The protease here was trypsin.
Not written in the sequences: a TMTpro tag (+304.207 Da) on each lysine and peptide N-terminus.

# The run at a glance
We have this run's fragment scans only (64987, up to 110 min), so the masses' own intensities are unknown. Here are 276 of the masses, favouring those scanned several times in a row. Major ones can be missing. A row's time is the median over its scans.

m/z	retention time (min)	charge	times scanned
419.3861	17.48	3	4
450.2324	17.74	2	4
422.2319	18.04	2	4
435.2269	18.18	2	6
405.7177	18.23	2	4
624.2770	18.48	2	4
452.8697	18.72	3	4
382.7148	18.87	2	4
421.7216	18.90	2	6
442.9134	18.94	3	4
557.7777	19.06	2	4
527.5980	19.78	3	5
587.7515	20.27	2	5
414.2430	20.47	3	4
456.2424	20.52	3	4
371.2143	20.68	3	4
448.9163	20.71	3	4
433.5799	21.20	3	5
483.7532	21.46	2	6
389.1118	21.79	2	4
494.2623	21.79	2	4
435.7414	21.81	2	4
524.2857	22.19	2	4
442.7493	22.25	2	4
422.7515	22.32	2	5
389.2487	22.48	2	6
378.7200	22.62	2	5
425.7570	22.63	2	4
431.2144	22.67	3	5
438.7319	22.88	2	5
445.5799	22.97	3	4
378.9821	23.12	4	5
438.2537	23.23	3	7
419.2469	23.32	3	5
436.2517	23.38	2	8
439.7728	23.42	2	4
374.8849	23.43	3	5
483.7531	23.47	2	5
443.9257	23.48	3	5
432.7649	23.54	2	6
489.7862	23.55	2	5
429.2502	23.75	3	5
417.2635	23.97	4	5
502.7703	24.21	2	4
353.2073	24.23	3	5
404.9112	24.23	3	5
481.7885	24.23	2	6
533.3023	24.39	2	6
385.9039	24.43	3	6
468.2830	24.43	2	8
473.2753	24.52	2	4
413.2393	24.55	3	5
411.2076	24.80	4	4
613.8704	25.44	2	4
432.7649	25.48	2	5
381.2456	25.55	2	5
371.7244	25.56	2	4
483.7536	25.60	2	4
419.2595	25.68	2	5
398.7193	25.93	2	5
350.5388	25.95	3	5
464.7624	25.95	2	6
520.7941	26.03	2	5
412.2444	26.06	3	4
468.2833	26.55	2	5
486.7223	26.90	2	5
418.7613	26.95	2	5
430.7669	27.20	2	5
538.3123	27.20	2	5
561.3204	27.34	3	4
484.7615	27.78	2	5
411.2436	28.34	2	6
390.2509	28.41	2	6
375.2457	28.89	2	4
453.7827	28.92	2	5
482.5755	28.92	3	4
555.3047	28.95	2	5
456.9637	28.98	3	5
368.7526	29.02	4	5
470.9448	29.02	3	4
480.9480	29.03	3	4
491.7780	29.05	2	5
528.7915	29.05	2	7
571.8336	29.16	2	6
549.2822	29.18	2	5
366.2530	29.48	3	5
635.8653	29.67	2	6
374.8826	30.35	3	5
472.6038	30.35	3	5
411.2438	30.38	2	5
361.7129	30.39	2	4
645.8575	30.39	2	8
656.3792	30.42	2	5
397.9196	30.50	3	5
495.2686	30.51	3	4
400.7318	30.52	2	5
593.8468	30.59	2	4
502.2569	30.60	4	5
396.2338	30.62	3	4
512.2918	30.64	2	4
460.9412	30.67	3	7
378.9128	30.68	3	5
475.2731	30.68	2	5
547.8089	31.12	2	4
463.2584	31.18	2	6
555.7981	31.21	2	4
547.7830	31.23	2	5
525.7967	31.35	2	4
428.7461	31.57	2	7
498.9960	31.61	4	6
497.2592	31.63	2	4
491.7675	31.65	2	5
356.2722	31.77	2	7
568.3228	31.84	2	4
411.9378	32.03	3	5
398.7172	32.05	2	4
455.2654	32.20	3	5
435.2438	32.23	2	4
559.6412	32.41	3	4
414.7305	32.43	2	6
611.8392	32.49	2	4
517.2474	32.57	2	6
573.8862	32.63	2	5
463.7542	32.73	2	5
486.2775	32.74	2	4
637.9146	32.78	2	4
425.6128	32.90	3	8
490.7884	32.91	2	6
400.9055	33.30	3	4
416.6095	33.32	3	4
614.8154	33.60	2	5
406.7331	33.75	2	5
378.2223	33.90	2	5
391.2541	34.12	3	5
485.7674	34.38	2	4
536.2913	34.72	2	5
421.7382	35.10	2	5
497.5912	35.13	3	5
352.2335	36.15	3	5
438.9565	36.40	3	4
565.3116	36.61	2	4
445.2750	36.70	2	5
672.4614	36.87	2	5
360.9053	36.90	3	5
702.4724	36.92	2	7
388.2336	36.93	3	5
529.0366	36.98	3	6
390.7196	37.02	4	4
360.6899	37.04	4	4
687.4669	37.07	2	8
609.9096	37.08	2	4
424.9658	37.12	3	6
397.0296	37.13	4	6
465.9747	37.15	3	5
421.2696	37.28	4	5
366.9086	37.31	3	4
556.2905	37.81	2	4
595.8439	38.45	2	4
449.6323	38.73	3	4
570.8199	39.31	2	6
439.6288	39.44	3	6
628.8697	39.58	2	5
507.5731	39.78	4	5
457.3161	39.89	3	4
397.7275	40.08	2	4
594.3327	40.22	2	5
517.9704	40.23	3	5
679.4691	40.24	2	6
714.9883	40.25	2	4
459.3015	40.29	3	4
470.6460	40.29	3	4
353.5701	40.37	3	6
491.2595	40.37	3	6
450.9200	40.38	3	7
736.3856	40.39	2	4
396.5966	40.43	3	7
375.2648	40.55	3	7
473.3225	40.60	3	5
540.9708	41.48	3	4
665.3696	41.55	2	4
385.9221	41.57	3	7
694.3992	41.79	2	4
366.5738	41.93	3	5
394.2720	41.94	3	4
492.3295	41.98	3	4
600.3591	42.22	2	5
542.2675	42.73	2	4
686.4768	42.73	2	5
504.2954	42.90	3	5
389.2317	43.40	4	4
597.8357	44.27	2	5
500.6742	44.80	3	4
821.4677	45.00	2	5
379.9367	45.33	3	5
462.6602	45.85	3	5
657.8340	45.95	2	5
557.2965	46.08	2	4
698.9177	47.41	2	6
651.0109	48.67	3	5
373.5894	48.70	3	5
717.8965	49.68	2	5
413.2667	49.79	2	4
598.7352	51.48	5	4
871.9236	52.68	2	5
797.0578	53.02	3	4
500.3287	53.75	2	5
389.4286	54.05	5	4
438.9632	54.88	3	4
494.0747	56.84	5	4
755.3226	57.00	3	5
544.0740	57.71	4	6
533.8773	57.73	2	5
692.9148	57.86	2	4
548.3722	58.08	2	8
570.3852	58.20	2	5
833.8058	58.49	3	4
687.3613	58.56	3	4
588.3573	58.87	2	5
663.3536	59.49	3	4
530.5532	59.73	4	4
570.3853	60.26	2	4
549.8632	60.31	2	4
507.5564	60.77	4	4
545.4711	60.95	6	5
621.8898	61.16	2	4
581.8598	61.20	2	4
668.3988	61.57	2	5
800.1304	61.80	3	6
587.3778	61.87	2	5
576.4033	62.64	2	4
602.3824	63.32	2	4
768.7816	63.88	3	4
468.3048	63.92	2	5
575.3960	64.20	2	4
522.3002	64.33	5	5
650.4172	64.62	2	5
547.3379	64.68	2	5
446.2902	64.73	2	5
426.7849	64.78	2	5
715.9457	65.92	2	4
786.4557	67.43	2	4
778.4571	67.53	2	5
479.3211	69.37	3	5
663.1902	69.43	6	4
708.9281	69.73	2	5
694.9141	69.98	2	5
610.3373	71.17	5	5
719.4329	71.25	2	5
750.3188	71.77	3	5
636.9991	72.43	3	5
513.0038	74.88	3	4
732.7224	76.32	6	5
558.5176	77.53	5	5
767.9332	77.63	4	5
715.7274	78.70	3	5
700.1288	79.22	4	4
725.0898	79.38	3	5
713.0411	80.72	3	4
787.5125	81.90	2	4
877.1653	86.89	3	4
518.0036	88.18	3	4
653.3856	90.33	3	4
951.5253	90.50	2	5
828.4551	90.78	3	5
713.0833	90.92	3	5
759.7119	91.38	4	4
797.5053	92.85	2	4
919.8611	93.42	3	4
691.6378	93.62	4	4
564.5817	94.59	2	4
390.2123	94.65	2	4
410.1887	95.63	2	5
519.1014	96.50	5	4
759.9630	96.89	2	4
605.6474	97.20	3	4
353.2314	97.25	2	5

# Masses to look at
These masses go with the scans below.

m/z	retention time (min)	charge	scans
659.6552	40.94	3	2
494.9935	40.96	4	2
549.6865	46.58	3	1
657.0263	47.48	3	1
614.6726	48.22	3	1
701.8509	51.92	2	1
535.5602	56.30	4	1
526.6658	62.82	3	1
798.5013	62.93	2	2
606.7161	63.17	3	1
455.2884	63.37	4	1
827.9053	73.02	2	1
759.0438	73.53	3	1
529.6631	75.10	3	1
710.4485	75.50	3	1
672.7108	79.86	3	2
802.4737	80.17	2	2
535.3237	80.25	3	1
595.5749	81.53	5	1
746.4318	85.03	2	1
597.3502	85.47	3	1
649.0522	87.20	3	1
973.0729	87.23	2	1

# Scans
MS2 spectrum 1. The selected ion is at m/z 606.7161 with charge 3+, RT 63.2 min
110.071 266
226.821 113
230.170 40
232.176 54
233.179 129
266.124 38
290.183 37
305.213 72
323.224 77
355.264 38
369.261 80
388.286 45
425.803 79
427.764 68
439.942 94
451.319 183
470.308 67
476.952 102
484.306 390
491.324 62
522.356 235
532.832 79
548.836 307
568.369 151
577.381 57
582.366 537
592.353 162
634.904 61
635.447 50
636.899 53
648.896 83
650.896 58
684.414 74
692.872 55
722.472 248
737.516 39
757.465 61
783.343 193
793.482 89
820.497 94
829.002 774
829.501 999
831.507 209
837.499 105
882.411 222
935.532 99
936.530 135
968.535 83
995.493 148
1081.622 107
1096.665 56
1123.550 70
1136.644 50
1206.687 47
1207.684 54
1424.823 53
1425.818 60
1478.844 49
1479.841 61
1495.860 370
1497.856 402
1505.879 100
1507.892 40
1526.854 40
Potential peptides: {"KLMDSIAK": 0.99}
Assigned peaks:
y1	451.319
y2	522.356
y4	722.472
y5	837.499
y6	968.535
y7	1081.622
b1	737.516
b1^2	369.261
b2^2	425.803
b3^2	491.324
b4	1096.665
b4^2	548.836
b5^2	592.353
b6^2	648.896
b7^2	684.414
cleaved tag	305.213

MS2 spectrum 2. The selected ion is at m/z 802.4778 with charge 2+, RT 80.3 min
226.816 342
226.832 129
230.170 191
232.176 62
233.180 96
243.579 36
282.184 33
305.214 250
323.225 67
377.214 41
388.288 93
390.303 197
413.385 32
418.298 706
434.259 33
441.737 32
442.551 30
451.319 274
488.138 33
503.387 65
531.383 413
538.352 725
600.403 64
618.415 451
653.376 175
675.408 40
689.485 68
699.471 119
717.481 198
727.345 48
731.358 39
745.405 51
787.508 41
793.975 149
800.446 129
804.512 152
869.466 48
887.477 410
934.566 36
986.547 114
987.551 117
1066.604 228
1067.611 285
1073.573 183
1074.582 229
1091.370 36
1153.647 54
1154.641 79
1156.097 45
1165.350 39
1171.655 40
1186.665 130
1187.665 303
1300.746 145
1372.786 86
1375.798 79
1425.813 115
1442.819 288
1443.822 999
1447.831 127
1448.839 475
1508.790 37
Potential peptides: {"LLSVSFDSK": 0.99}
Assigned peaks:
y1	451.319
y2	538.352
y3	653.376
y4	800.446
y5	887.477
y6	986.547
y7	1073.573
y8	1186.665
b1	418.298
b2	531.383
b3	618.415
b4	717.481
b5	804.512
b7	1066.604
b8	1153.647
y5-H2O	869.466
b3-H2O	600.403
b4-H2O	699.471
a1	390.303
a2	503.387
a4	689.485
precursor-NH3^2	793.975
cleaved tag	305.214
y6 iso1	987.551
b7 iso1	1067.611
y7 iso1	1074.582

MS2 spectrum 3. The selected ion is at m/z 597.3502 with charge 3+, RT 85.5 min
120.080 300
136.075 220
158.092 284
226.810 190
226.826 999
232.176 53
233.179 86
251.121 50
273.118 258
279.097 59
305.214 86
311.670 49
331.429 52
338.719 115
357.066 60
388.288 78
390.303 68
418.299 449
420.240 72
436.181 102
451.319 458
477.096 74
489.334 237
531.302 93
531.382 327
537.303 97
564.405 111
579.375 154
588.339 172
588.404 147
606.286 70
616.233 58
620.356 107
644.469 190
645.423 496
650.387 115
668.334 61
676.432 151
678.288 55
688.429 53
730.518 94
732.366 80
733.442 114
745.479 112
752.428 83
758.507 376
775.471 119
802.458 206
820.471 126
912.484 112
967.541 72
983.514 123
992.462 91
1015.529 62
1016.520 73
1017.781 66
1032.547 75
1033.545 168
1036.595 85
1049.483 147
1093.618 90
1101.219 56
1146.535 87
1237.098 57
Potential peptides: {"N(+0.98)ISLSFFPGAK": 0.99}
Assigned peaks:
y1	451.319
y3	579.375
y4	676.432
y4^2	338.719
b1	420.240
b3	620.356
b4	733.442
b5	820.471
b6	967.541
b5-H2O	802.458
F immonium	120.080
cleaved tag	305.214

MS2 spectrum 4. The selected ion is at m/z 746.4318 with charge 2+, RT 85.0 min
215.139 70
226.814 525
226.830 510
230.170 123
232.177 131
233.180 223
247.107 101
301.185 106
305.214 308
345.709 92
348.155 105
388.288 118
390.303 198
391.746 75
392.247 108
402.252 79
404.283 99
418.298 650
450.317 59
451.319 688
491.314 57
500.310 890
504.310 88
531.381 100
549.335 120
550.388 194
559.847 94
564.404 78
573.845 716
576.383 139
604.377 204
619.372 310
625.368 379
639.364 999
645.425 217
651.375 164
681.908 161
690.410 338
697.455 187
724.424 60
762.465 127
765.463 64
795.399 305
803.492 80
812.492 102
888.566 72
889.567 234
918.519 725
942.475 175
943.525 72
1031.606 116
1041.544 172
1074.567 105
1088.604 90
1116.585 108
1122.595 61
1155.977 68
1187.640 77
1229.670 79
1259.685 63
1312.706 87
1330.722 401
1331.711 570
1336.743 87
Potential peptides: {"LMMDFVK": 0.99}
Assigned peaks:
y1	451.319
y2	550.388
y3	697.455
y5	943.525
y6	1074.567
b1	418.298
b2	549.335
b4	795.399
b5	942.475
b6	1041.544
a1	390.303
cleaved tag	305.214

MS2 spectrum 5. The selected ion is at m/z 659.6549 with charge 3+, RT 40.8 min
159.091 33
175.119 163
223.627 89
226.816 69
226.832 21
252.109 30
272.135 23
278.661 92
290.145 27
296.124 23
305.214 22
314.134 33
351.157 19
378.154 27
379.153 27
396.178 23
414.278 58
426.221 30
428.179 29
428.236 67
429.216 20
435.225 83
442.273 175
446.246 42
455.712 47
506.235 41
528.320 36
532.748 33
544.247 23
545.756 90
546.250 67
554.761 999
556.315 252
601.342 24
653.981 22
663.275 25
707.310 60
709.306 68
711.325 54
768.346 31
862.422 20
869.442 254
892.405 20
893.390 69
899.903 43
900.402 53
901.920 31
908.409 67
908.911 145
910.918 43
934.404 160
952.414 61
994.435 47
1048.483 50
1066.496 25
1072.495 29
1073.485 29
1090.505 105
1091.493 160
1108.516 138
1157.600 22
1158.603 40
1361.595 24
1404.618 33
Potential peptides: {"HNPTDPTWYDRDR": 0.99}
Assigned peaks:
y1	175.119
y2	290.145
y3	446.246
y3^2	223.627
y6^2	455.712
y7^2	506.235
y8	1108.516
y8^2	554.761
y11^2	711.325
y12^2	768.346
b1	442.273
b2	556.315
b2^2	278.661
b5	869.442
b5^2	435.225
b12^2	901.920
y2-H2O	272.135
y3-H2O	428.236
y3-NH3	429.216
y4-NH3	544.247
y5-NH3	707.310
y6-H2O	892.405
y6-NH3	893.390
y7-NH3	994.435
y8-H2O	1090.505
y8-NH3	1091.493
y8-H2O^2	545.756
y8-NH3^2	546.250
y11-NH3	1404.618
b5-H2O^2	426.221
a1	414.278
a2	528.320
precursor-NH3^3	653.981
int. PTD-H2O	296.124
int. PTD	314.134
int. NPTD	428.179
int. PTWYD	663.275
W immonium	159.091
cleaved tag	305.214

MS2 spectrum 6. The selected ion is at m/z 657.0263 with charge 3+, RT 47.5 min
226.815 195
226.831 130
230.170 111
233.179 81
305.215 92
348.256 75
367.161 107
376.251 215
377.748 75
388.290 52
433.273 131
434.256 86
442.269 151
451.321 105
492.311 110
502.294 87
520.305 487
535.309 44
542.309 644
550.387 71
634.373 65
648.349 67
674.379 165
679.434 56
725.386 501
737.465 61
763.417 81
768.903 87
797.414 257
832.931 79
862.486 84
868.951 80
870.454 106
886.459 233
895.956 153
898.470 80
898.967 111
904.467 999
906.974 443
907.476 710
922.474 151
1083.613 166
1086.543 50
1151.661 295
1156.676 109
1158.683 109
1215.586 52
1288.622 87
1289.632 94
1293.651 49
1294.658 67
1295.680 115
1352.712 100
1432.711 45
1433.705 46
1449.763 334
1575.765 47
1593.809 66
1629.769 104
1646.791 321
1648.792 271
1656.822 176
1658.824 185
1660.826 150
Potential peptides: {"AGSPGPDAEEFKR": 0.99}
Assigned peaks:
y3^2	377.748
y4^2	442.269
y6	1083.613
y6^2	542.309
y8	1295.680
y8^2	648.349
y9	1352.712
y10	1449.763
y10^2	725.386
y11^2	768.903
y12	1593.809
y12^2	797.414
b1	376.251
b2	433.273
b3	520.305
b5	674.379
b7	886.459
b9	1086.543
b10	1215.586
y3-NH3	737.465
b3-H2O	502.294
a1	348.256
a3	492.311
int. PGPD	367.161
cleaved tag	305.215

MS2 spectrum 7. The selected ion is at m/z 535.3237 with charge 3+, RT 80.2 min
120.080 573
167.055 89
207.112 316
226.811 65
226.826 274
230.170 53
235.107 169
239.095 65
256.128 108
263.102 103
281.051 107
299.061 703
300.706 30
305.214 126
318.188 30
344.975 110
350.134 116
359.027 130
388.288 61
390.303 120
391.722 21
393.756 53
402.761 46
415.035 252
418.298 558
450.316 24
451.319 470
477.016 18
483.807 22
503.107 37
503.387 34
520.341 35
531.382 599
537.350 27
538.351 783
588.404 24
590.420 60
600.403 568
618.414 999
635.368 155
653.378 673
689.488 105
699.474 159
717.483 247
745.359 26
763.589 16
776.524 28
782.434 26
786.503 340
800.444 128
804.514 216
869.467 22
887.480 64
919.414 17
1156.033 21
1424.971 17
Same neutral mass as scan 2, in a different charge state and at about the same time. The peaks in common include that scan's b3, b4, b5, y1, y2, y3, y4 and y5.
Potential peptides: {"LLSVSFDSK": 0.99}
Assigned peaks:
y1	451.319
y2	538.351
y3	653.378
y4	800.444
y5	887.480
b1	418.298
b2	531.382
b3	618.414
b4	717.483
b5	804.514
y2-H2O	520.341
y3-H2O	635.368
y3-H2O^2	318.188
y4-H2O	782.434
y4-H2O^2	391.722
y5-H2O	869.467
b3-H2O	600.403
b4-H2O	699.474
b5-H2O	786.503
a1	390.303
a2	503.387
a3	590.420
a4	689.488
a5	776.524
int. SF-CO	207.112
int. SF	235.107
int. FD	263.102
int. SFD	350.134
F immonium	120.080
cleaved tag	305.214

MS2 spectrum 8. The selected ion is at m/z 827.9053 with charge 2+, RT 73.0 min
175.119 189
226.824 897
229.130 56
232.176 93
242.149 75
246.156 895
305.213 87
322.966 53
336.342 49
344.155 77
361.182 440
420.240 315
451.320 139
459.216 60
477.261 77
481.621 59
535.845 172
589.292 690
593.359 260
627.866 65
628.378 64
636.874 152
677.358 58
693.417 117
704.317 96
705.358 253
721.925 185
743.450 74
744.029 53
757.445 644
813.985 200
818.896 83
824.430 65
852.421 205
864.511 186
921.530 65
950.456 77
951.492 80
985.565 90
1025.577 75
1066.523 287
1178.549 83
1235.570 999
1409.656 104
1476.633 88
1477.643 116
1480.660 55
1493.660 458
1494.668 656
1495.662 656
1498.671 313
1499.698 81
Potential peptides: {"DGPMFVDLDDAR": 0.99}
Assigned peaks:
y1	175.119
y2	246.156
y3	361.182
y5	589.292
y6	704.317
y8	950.456
y10	1178.549
y11	1235.570
b1	420.240
b2	477.261
b4	705.358
b5	852.421
b6	951.492
b7	1066.523
b10	1409.656
y2-NH3	229.130
y3-NH3	344.155
a4	677.358
a5	824.430
precursor-H2O^2	818.896
cleaved tag	305.213

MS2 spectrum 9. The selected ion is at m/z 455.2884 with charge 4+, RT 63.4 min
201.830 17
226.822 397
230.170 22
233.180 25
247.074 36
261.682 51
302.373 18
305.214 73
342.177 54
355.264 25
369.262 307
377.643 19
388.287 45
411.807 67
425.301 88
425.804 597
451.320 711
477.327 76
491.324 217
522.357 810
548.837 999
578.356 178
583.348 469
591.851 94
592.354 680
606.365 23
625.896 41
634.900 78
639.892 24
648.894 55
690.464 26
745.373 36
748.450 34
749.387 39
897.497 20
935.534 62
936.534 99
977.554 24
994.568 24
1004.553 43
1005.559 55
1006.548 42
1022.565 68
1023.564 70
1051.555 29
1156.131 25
Same neutral mass as scan 1, in a different charge state and at about the same time. Shared peaks include scan 1's b1^2, b2^2, b3^2, b4^2, b5^2, b6^2, y1 and y2.
Potential peptides: {"KLMDSIAK": 0.99}
Assigned peaks:
y1	451.320
y2	522.357
y2^2	261.682
b1^2	369.262
b2^2	425.804
b3^2	491.324
b4^2	548.837
b5^2	592.354
b6^2	648.894
b5-H2O^2	583.348
b6-H2O^2	639.892
int. MD	247.074
cleaved tag	305.214

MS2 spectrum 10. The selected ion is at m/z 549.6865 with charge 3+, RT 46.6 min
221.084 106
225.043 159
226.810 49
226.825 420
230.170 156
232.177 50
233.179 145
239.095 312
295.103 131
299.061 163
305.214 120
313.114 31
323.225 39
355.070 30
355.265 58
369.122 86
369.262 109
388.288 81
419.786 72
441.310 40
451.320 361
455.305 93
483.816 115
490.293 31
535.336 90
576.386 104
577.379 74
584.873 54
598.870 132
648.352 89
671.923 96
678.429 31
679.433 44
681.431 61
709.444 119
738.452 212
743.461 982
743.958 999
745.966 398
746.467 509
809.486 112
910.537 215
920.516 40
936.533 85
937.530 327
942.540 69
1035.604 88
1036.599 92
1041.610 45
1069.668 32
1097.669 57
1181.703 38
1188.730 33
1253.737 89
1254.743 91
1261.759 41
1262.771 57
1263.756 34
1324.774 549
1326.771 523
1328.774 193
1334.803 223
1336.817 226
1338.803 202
Potential peptides: {"KTAGMVK": 0.90}
Assigned peaks:
y1	451.320
y3	681.431
y4	738.452
y5	809.486
y6	910.537
b1^2	369.262
b2^2	419.786
b3^2	455.305
b4^2	483.816
b5	1097.669
b6^2	598.870
a5	1069.668
cleaved tag	305.214

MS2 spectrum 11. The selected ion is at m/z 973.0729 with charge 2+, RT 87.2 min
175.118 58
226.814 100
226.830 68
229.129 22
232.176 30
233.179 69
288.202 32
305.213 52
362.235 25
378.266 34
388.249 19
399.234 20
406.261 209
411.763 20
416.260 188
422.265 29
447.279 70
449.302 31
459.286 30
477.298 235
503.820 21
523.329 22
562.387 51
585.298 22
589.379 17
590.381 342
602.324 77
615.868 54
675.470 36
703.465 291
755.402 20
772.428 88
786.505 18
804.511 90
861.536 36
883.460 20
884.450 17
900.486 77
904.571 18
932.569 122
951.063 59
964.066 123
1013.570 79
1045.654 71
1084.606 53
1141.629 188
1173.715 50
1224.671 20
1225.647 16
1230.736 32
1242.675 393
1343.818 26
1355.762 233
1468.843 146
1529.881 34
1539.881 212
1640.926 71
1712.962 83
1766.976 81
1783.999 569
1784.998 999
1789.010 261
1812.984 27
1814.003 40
Potential peptides: {"TALITGALQGIGEGIAR": 0.99}
Assigned peaks:
y1	175.118
y4	416.260
y6	602.324
y8	772.428
y9	900.486
y10	1013.570
y11	1084.606
y12	1141.629
y13	1242.675
y14	1355.762
y15	1468.843
y16	1539.881
b1	406.261
b2	477.298
b3	590.381
b4	703.465
b5	804.511
b6	861.536
b7	932.569
b8	1045.654
b9	1173.715
b10	1230.736
b11	1343.818
b13	1529.881
y2-NH3	229.129
y4-NH3	399.234
y6-NH3	585.298
y8-NH3	755.402
y9-NH3	883.460
y13-H2O	1224.671
y13-NH3	1225.647
b2-H2O	459.286
b5-H2O	786.505
a1	378.266
a2	449.302
a3	562.387
a4	675.470
a7	904.571
precursor-H2O^2	964.066
cleaved tag	305.213

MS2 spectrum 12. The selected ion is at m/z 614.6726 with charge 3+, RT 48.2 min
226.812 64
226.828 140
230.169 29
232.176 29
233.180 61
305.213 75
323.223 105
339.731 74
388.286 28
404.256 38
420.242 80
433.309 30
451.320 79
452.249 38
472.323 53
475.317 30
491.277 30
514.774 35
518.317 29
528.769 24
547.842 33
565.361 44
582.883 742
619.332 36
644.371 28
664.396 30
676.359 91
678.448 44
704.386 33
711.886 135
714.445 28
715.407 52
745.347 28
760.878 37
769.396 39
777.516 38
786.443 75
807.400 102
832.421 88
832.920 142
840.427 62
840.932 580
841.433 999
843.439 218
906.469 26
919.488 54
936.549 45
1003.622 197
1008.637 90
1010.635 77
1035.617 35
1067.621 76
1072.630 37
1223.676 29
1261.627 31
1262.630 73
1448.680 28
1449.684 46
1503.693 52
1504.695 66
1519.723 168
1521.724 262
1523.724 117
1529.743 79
Potential peptides: {"DAQGMVEEAKR": 0.90}
Assigned peaks:
y3	678.448
y3^2	339.731
y4^2	404.256
y5	936.549
y6	1035.617
y6^2	518.317
y8	1223.676
y10^2	711.886
b1	420.242
b2	491.277
b3	619.332
b4	676.359
b5	807.400
b6	906.469
cleaved tag	305.213

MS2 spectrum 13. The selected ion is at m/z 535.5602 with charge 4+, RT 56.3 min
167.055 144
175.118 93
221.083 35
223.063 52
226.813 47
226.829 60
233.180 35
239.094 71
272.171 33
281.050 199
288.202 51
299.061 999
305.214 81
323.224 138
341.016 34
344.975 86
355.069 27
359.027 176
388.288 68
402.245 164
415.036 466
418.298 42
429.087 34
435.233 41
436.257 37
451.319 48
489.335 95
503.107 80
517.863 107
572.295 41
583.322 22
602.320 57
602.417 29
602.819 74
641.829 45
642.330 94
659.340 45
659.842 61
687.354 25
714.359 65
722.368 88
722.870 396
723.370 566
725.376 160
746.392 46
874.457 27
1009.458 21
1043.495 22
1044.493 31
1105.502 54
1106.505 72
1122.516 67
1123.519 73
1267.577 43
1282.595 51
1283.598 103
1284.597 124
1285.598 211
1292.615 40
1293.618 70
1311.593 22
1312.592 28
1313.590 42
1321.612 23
Potential peptides: {"LALKPGSEYHYPR": 0.90}
Assigned peaks:
y1	175.118
y2	272.171
y3	435.233
y4	572.295
y9	1105.502
b1	418.298
b2	489.335
b3	602.417
b4^2	517.863
cleaved tag	305.214
y9 iso1	1106.505

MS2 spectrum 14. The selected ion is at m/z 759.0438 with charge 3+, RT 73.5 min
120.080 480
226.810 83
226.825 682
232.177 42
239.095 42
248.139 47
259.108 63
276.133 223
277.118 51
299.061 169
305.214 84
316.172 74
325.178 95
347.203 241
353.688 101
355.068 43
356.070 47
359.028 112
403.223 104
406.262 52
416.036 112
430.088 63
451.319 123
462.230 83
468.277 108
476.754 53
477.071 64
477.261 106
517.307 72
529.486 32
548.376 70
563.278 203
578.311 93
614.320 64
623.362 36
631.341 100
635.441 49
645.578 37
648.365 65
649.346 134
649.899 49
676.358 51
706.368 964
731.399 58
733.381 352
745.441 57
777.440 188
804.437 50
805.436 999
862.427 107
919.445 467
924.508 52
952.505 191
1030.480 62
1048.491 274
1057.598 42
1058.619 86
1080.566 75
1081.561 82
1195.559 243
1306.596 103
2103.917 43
Potential peptides: {"GDTAGVFQFEGEGITDATR": 0.99}
Assigned peaks:
y3	347.203
y4	462.230
y5	563.278
y6	676.358
y7	733.381
y8	862.427
y9	919.445
y10	1048.491
y11	1195.559
b2	477.261
b3	578.311
b4	649.346
b5	706.368
b6	805.436
b7	952.505
b8	1080.566
y10-H2O	1030.480
y12-NH3	1306.596
b4-H2O	631.341
a6	777.440
a7	924.508
int. FQ-CO	248.139
int. FE-H2O	259.108
int. FQ	276.133
int. FE	277.118
F immonium	120.080
cleaved tag	305.214
b8 iso1	1081.561

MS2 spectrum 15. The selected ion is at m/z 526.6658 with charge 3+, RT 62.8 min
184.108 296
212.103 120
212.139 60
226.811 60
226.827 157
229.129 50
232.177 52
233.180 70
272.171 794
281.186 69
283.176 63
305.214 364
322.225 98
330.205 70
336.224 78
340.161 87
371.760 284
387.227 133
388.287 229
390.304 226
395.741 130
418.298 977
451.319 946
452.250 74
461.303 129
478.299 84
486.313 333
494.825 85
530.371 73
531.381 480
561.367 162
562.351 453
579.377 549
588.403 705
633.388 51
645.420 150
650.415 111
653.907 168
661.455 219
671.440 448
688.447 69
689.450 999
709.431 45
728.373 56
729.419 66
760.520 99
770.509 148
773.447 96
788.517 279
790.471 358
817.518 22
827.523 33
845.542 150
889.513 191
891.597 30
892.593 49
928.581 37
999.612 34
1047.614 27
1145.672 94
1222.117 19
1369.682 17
Potential peptides: {"LIGTVGT(-18.01)AQK": 0.90}
Assigned peaks:
y1	451.319
y2	579.377
y3	650.415
y5	790.471
y5^2	395.741
y8	1047.614
b1	418.298
b2	531.381
b3	588.403
b4	689.450
b5	788.517
b6	845.542
b7	928.581
b8	999.612
y2-H2O	561.367
y2-NH3	562.351
y3-NH3	633.388
y5-NH3	773.447
y5-NH3^2	387.227
b4-H2O	671.440
b5-H2O	770.509
b6-H2O	827.523
a1	390.304
a4	661.455
a5	760.520
int. GT(-18.01)A	212.103
int. GT(-18.01)AQ	340.161
cleaved tag	305.214

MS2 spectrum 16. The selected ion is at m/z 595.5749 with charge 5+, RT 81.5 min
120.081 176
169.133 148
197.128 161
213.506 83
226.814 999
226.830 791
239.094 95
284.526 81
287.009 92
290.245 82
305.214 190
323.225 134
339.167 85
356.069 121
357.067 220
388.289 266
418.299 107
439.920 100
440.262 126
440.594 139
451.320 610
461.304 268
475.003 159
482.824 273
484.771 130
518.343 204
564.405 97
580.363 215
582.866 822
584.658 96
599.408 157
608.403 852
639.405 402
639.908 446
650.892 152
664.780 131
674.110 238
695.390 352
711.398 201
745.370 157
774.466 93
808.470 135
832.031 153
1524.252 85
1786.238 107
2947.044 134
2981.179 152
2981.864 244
Potential peptides: {"KLNAEIIKPVFLDEK": 0.98}
Assigned peaks:
y1	451.320
y2	580.363
y3	695.390
y4	808.470
b3^2	482.824
b4^2	518.343
b5^2	582.866
b6^2	639.405
b8^3	608.403
F immonium	120.081
cleaved tag	305.214
b6^2 iso1	639.908

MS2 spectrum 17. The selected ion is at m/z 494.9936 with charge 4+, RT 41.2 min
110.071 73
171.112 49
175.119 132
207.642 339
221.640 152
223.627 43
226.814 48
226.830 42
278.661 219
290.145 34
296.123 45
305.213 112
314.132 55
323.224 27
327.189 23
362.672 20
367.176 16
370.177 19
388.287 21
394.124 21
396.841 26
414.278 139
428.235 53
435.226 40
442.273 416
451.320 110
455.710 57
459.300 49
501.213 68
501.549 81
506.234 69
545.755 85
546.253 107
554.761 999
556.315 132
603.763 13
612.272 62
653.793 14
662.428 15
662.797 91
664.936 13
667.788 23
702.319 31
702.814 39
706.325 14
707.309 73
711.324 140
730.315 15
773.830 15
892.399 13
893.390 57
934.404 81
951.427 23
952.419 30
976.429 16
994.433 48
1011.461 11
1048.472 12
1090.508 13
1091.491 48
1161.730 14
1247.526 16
The same neutral mass as scan 5, in a different charge state and at about the same time. Shared peaks include that scan's b5^2, y1, y2, y3^2, y6^2, y7^2, y8^2 and y11^2.
Potential peptides: {"HNPTDPTWYDRDR": 0.99}
Assigned peaks:
y1	175.119
y2	290.145
y3^2	223.627
y5^2	362.672
y6^2	455.710
y7	1011.461
y7^2	506.234
y8^2	554.761
y8^3	370.177
y9^2	612.272
y10^2	662.797
y11^2	711.324
b1	442.273
b1^2	221.640
b2	556.315
b2^2	278.661
b3^2	327.189
b5^2	435.226
y3-H2O	428.235
y5-H2O	706.325
y5-NH3	707.309
y6-H2O	892.399
y6-NH3	893.390
y7-NH3	994.433
y8-H2O	1090.508
y8-NH3	1091.491
y8-H2O^2	545.755
y8-NH3^2	546.253
y9-NH3^2	603.763
y10-H2O^2	653.793
y11-H2O^2	702.319
y11-NH3^2	702.814
a1	414.278
int. PTD-H2O	296.123
int. PTD	314.132
H immonium	110.071
cleaved tag	305.213

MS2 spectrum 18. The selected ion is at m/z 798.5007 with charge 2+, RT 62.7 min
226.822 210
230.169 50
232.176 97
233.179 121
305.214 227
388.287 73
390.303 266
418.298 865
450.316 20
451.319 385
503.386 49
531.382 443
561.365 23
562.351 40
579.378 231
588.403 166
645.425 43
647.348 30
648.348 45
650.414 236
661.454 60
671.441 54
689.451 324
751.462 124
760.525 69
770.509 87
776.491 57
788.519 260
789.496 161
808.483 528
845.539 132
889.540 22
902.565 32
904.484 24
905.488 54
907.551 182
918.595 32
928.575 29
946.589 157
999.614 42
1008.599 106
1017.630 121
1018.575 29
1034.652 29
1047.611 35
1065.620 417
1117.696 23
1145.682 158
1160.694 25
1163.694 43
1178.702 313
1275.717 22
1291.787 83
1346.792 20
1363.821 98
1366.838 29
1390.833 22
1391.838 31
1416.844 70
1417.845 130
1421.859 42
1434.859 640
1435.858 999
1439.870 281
Against scan 15, this peptide measures about 18.01 Da heavier. Recurring here: scan 15's b2, b3, b4, b5, b6, y1, y2 and y3. Moved by the same mass: that scan's b7 to 946.589, b8 to 1017.630, y5 to 808.483, y8 to 1065.620.
Potential peptides: {"LIGTVGTAQK": 0.99}
Assigned peaks:
y1	451.319
y2	579.378
y3	650.414
y4	751.462
y5	808.483
y6	907.551
y7	1008.599
y8	1065.620
y9	1178.702
b1	418.298
b2	531.382
b3	588.403
b4	689.451
b5	788.519
b6	845.539
b7	946.589
b8	1017.630
b9	1145.682
y2-H2O	561.365
y2-NH3	562.351
y6-H2O	889.540
y8-H2O	1047.611
y9-H2O	1160.694
b4-H2O	671.441
b5-H2O	770.509
b7-H2O	928.575
b8-H2O	999.614
a1	390.303
a2	503.386
a4	661.454
a5	760.525
a7	918.595
precursor-H2O^2	789.496
cleaved tag	305.214

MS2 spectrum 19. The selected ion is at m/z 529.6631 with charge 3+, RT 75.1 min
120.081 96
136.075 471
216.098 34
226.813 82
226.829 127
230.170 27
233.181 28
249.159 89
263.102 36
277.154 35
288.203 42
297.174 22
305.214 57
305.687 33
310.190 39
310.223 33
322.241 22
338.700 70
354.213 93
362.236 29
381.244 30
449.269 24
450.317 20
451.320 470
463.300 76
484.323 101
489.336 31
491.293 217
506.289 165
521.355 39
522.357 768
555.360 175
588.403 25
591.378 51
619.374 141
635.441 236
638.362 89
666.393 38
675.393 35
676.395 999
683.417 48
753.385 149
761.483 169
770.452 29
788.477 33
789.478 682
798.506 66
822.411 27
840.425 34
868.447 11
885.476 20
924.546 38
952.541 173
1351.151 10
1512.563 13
Potential peptides: {"GSGLGLYLAK": 0.99}
Assigned peaks:
y1	451.320
y2	522.357
y3	635.441
y4	798.506
b1	362.236
b2	449.269
b3	506.289
b4	619.374
b5	676.395
b6	789.478
b7	952.541
a4	591.378
a6	761.483
a7	924.546
int. LY-CO	249.159
int. LY	277.154
Y immonium	136.075
cleaved tag	305.214

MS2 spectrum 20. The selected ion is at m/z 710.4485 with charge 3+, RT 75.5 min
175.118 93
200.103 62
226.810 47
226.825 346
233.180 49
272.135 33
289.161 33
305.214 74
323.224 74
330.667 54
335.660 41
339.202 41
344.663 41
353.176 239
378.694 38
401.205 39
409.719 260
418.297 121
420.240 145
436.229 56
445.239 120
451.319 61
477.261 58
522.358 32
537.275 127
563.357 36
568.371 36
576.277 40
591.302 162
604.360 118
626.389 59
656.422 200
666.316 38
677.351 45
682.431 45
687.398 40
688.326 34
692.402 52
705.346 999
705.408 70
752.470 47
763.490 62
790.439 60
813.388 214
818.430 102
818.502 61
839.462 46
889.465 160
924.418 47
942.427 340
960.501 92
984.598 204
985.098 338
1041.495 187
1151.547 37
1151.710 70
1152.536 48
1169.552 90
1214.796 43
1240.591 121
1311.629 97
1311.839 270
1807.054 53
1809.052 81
Potential peptides: {"LADTLPGVKPQLIR": 0.99}
Assigned peaks:
y1	175.118
y8	1214.796
y9	1311.839
y9^2	656.422
y11^2	763.490
b1	418.297
b3	604.360
b4	705.408
b9^2	752.470
b4-H2O	687.398
cleaved tag	305.214

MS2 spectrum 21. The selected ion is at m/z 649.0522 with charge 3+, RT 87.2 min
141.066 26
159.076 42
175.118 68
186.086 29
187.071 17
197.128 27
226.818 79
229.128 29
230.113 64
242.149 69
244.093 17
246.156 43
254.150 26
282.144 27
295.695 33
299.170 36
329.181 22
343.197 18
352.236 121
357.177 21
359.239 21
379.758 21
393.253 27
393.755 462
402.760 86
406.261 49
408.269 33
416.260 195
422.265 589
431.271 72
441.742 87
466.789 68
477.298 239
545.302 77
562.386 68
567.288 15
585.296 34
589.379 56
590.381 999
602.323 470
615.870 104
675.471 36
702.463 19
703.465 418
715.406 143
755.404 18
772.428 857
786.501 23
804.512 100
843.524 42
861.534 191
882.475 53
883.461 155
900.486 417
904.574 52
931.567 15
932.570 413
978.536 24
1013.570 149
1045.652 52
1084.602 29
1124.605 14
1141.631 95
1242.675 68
Same neutral mass as scan 11, at another charge and at about the same time. Shared peaks include that scan's y4, y6, y8, y9, y10, y11, y12 and y13.
Potential peptides: {"TALITGALQGIGEGIAR": 0.99}
Assigned peaks:
y1	175.118
y2	246.156
y3	359.239
y4	416.260
y5	545.302
y6	602.323
y7	715.406
y8	772.428
y9	900.486
y10	1013.570
y11	1084.602
y12	1141.631
y13	1242.675
b1	406.261
b2	477.298
b3	590.381
b4	703.465
b5	804.512
b6	861.534
b7	932.570
b8	1045.652
y2-NH3	229.128
y6-NH3	585.296
y8-NH3	755.404
y9-H2O	882.475
y9-NH3	883.461
y9-H2O^2	441.742
y12-NH3	1124.605
b5-H2O	786.501
b6-H2O	843.524
a3	562.386
a4	675.471
a7	904.574
int. TG-H2O	141.066
int. TG	159.076
int. QG	186.086
int. GE	187.071
int. TGA	230.113
int. LQ	242.149
int. GEG	244.093
int. LQG	299.170
int. ITGA	343.197
int. GIGE	357.177

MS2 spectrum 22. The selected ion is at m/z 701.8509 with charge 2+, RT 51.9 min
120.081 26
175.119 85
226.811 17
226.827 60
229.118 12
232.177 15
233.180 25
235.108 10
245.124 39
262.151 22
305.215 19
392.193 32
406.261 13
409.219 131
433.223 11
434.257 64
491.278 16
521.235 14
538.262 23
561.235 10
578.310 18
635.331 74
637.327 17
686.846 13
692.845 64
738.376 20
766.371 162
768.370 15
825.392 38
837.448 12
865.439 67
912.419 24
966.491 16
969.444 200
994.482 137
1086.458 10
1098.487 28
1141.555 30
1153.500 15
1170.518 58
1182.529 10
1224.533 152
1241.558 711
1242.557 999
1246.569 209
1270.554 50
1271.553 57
Potential peptides: {"EGSGMVEFSR": 0.99}
Assigned peaks:
y1	175.119
y2	262.151
y3	409.219
y4	538.262
y5	637.327
y6	768.370
y7	825.392
y8	912.419
y9	969.444
b1	434.257
b2	491.278
b3	578.310
b4	635.331
b5	766.371
b6	865.439
b7	994.482
b8	1141.555
y2-NH3	245.124
y3-NH3	392.193
y4-NH3	521.235
a1	406.261
a5	738.376
a6	837.448
a7	966.491
precursor-H2O^2	692.845
F immonium	120.081
cleaved tag	305.215

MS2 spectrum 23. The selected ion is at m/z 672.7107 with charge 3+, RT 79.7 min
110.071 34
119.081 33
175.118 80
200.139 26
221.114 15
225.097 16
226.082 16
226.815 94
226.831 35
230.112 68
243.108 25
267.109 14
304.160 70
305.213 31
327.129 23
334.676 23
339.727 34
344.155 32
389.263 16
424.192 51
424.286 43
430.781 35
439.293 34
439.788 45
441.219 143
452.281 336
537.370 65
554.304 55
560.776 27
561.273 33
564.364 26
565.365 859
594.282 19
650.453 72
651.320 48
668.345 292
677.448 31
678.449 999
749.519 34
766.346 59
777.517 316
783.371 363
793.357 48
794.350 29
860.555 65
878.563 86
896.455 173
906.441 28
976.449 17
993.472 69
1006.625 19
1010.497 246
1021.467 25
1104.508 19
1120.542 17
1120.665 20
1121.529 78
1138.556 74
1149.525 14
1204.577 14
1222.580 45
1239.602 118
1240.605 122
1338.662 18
Potential peptides: {"FLLVTQNIDNLHER": 0.99}
Assigned peaks:
y1	175.118
y2	304.160
y3	441.219
y3^2	221.114
y4	554.304
y5	668.345
y5^2	334.676
y6	783.371
y7	896.455
y8	1010.497
y9	1138.556
y10	1239.602
y11	1338.662
b1	452.281
b2	565.365
b3	678.449
b4	777.517
b5	878.563
b6	1006.625
b7	1120.665
y3-NH3	424.192
y5-NH3	651.320
y6-NH3	766.346
y8-NH3	993.472
y9-H2O	1120.542
y9-NH3	1121.529
y9-H2O^2	560.776
y9-NH3^2	561.273
y10-NH3	1222.580
b5-H2O	860.555
a1	424.286
a2	537.370
a3	650.453
a4	749.519
int. TQ	230.112
int. QN	243.108
int. HE	267.109
int. TQN	344.155
H immonium	110.071
cleaved tag	305.213
y10 iso1	1240.605

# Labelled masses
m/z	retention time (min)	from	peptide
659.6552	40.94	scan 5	HNPTDPTWYDRDR
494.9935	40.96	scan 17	HNPTDPTWYDRDR
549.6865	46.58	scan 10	KTAGMVK
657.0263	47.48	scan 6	AGSPGPDAEEFKR
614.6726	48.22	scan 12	DAQGMVEEAKR
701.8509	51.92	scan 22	EGSGMVEFSR
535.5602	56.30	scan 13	LALKPGSEYHYPR
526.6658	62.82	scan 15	LIGTVGT(-18.01)AQK
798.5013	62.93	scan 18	LIGTVGTAQK
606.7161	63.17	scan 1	KLMDSIAK
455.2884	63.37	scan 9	KLMDSIAK
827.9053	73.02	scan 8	DGPMFVDLDDAR
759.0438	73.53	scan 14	GDTAGVFQFEGEGITDATR
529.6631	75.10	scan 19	GSGLGLYLAK
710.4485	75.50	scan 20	LADTLPGVKPQLIR
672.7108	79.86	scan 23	FLLVTQNIDNLHER
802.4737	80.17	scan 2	LLSVSFDSK
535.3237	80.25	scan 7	LLSVSFDSK
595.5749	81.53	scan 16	KLNAEIIKPVFLDEK
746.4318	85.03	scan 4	LMMDFVK
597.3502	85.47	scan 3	N(+0.98)ISLSFFPGAK
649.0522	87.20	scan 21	TALITGALQGIGEGIAR
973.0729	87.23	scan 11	TALITGALQGIGEGIAR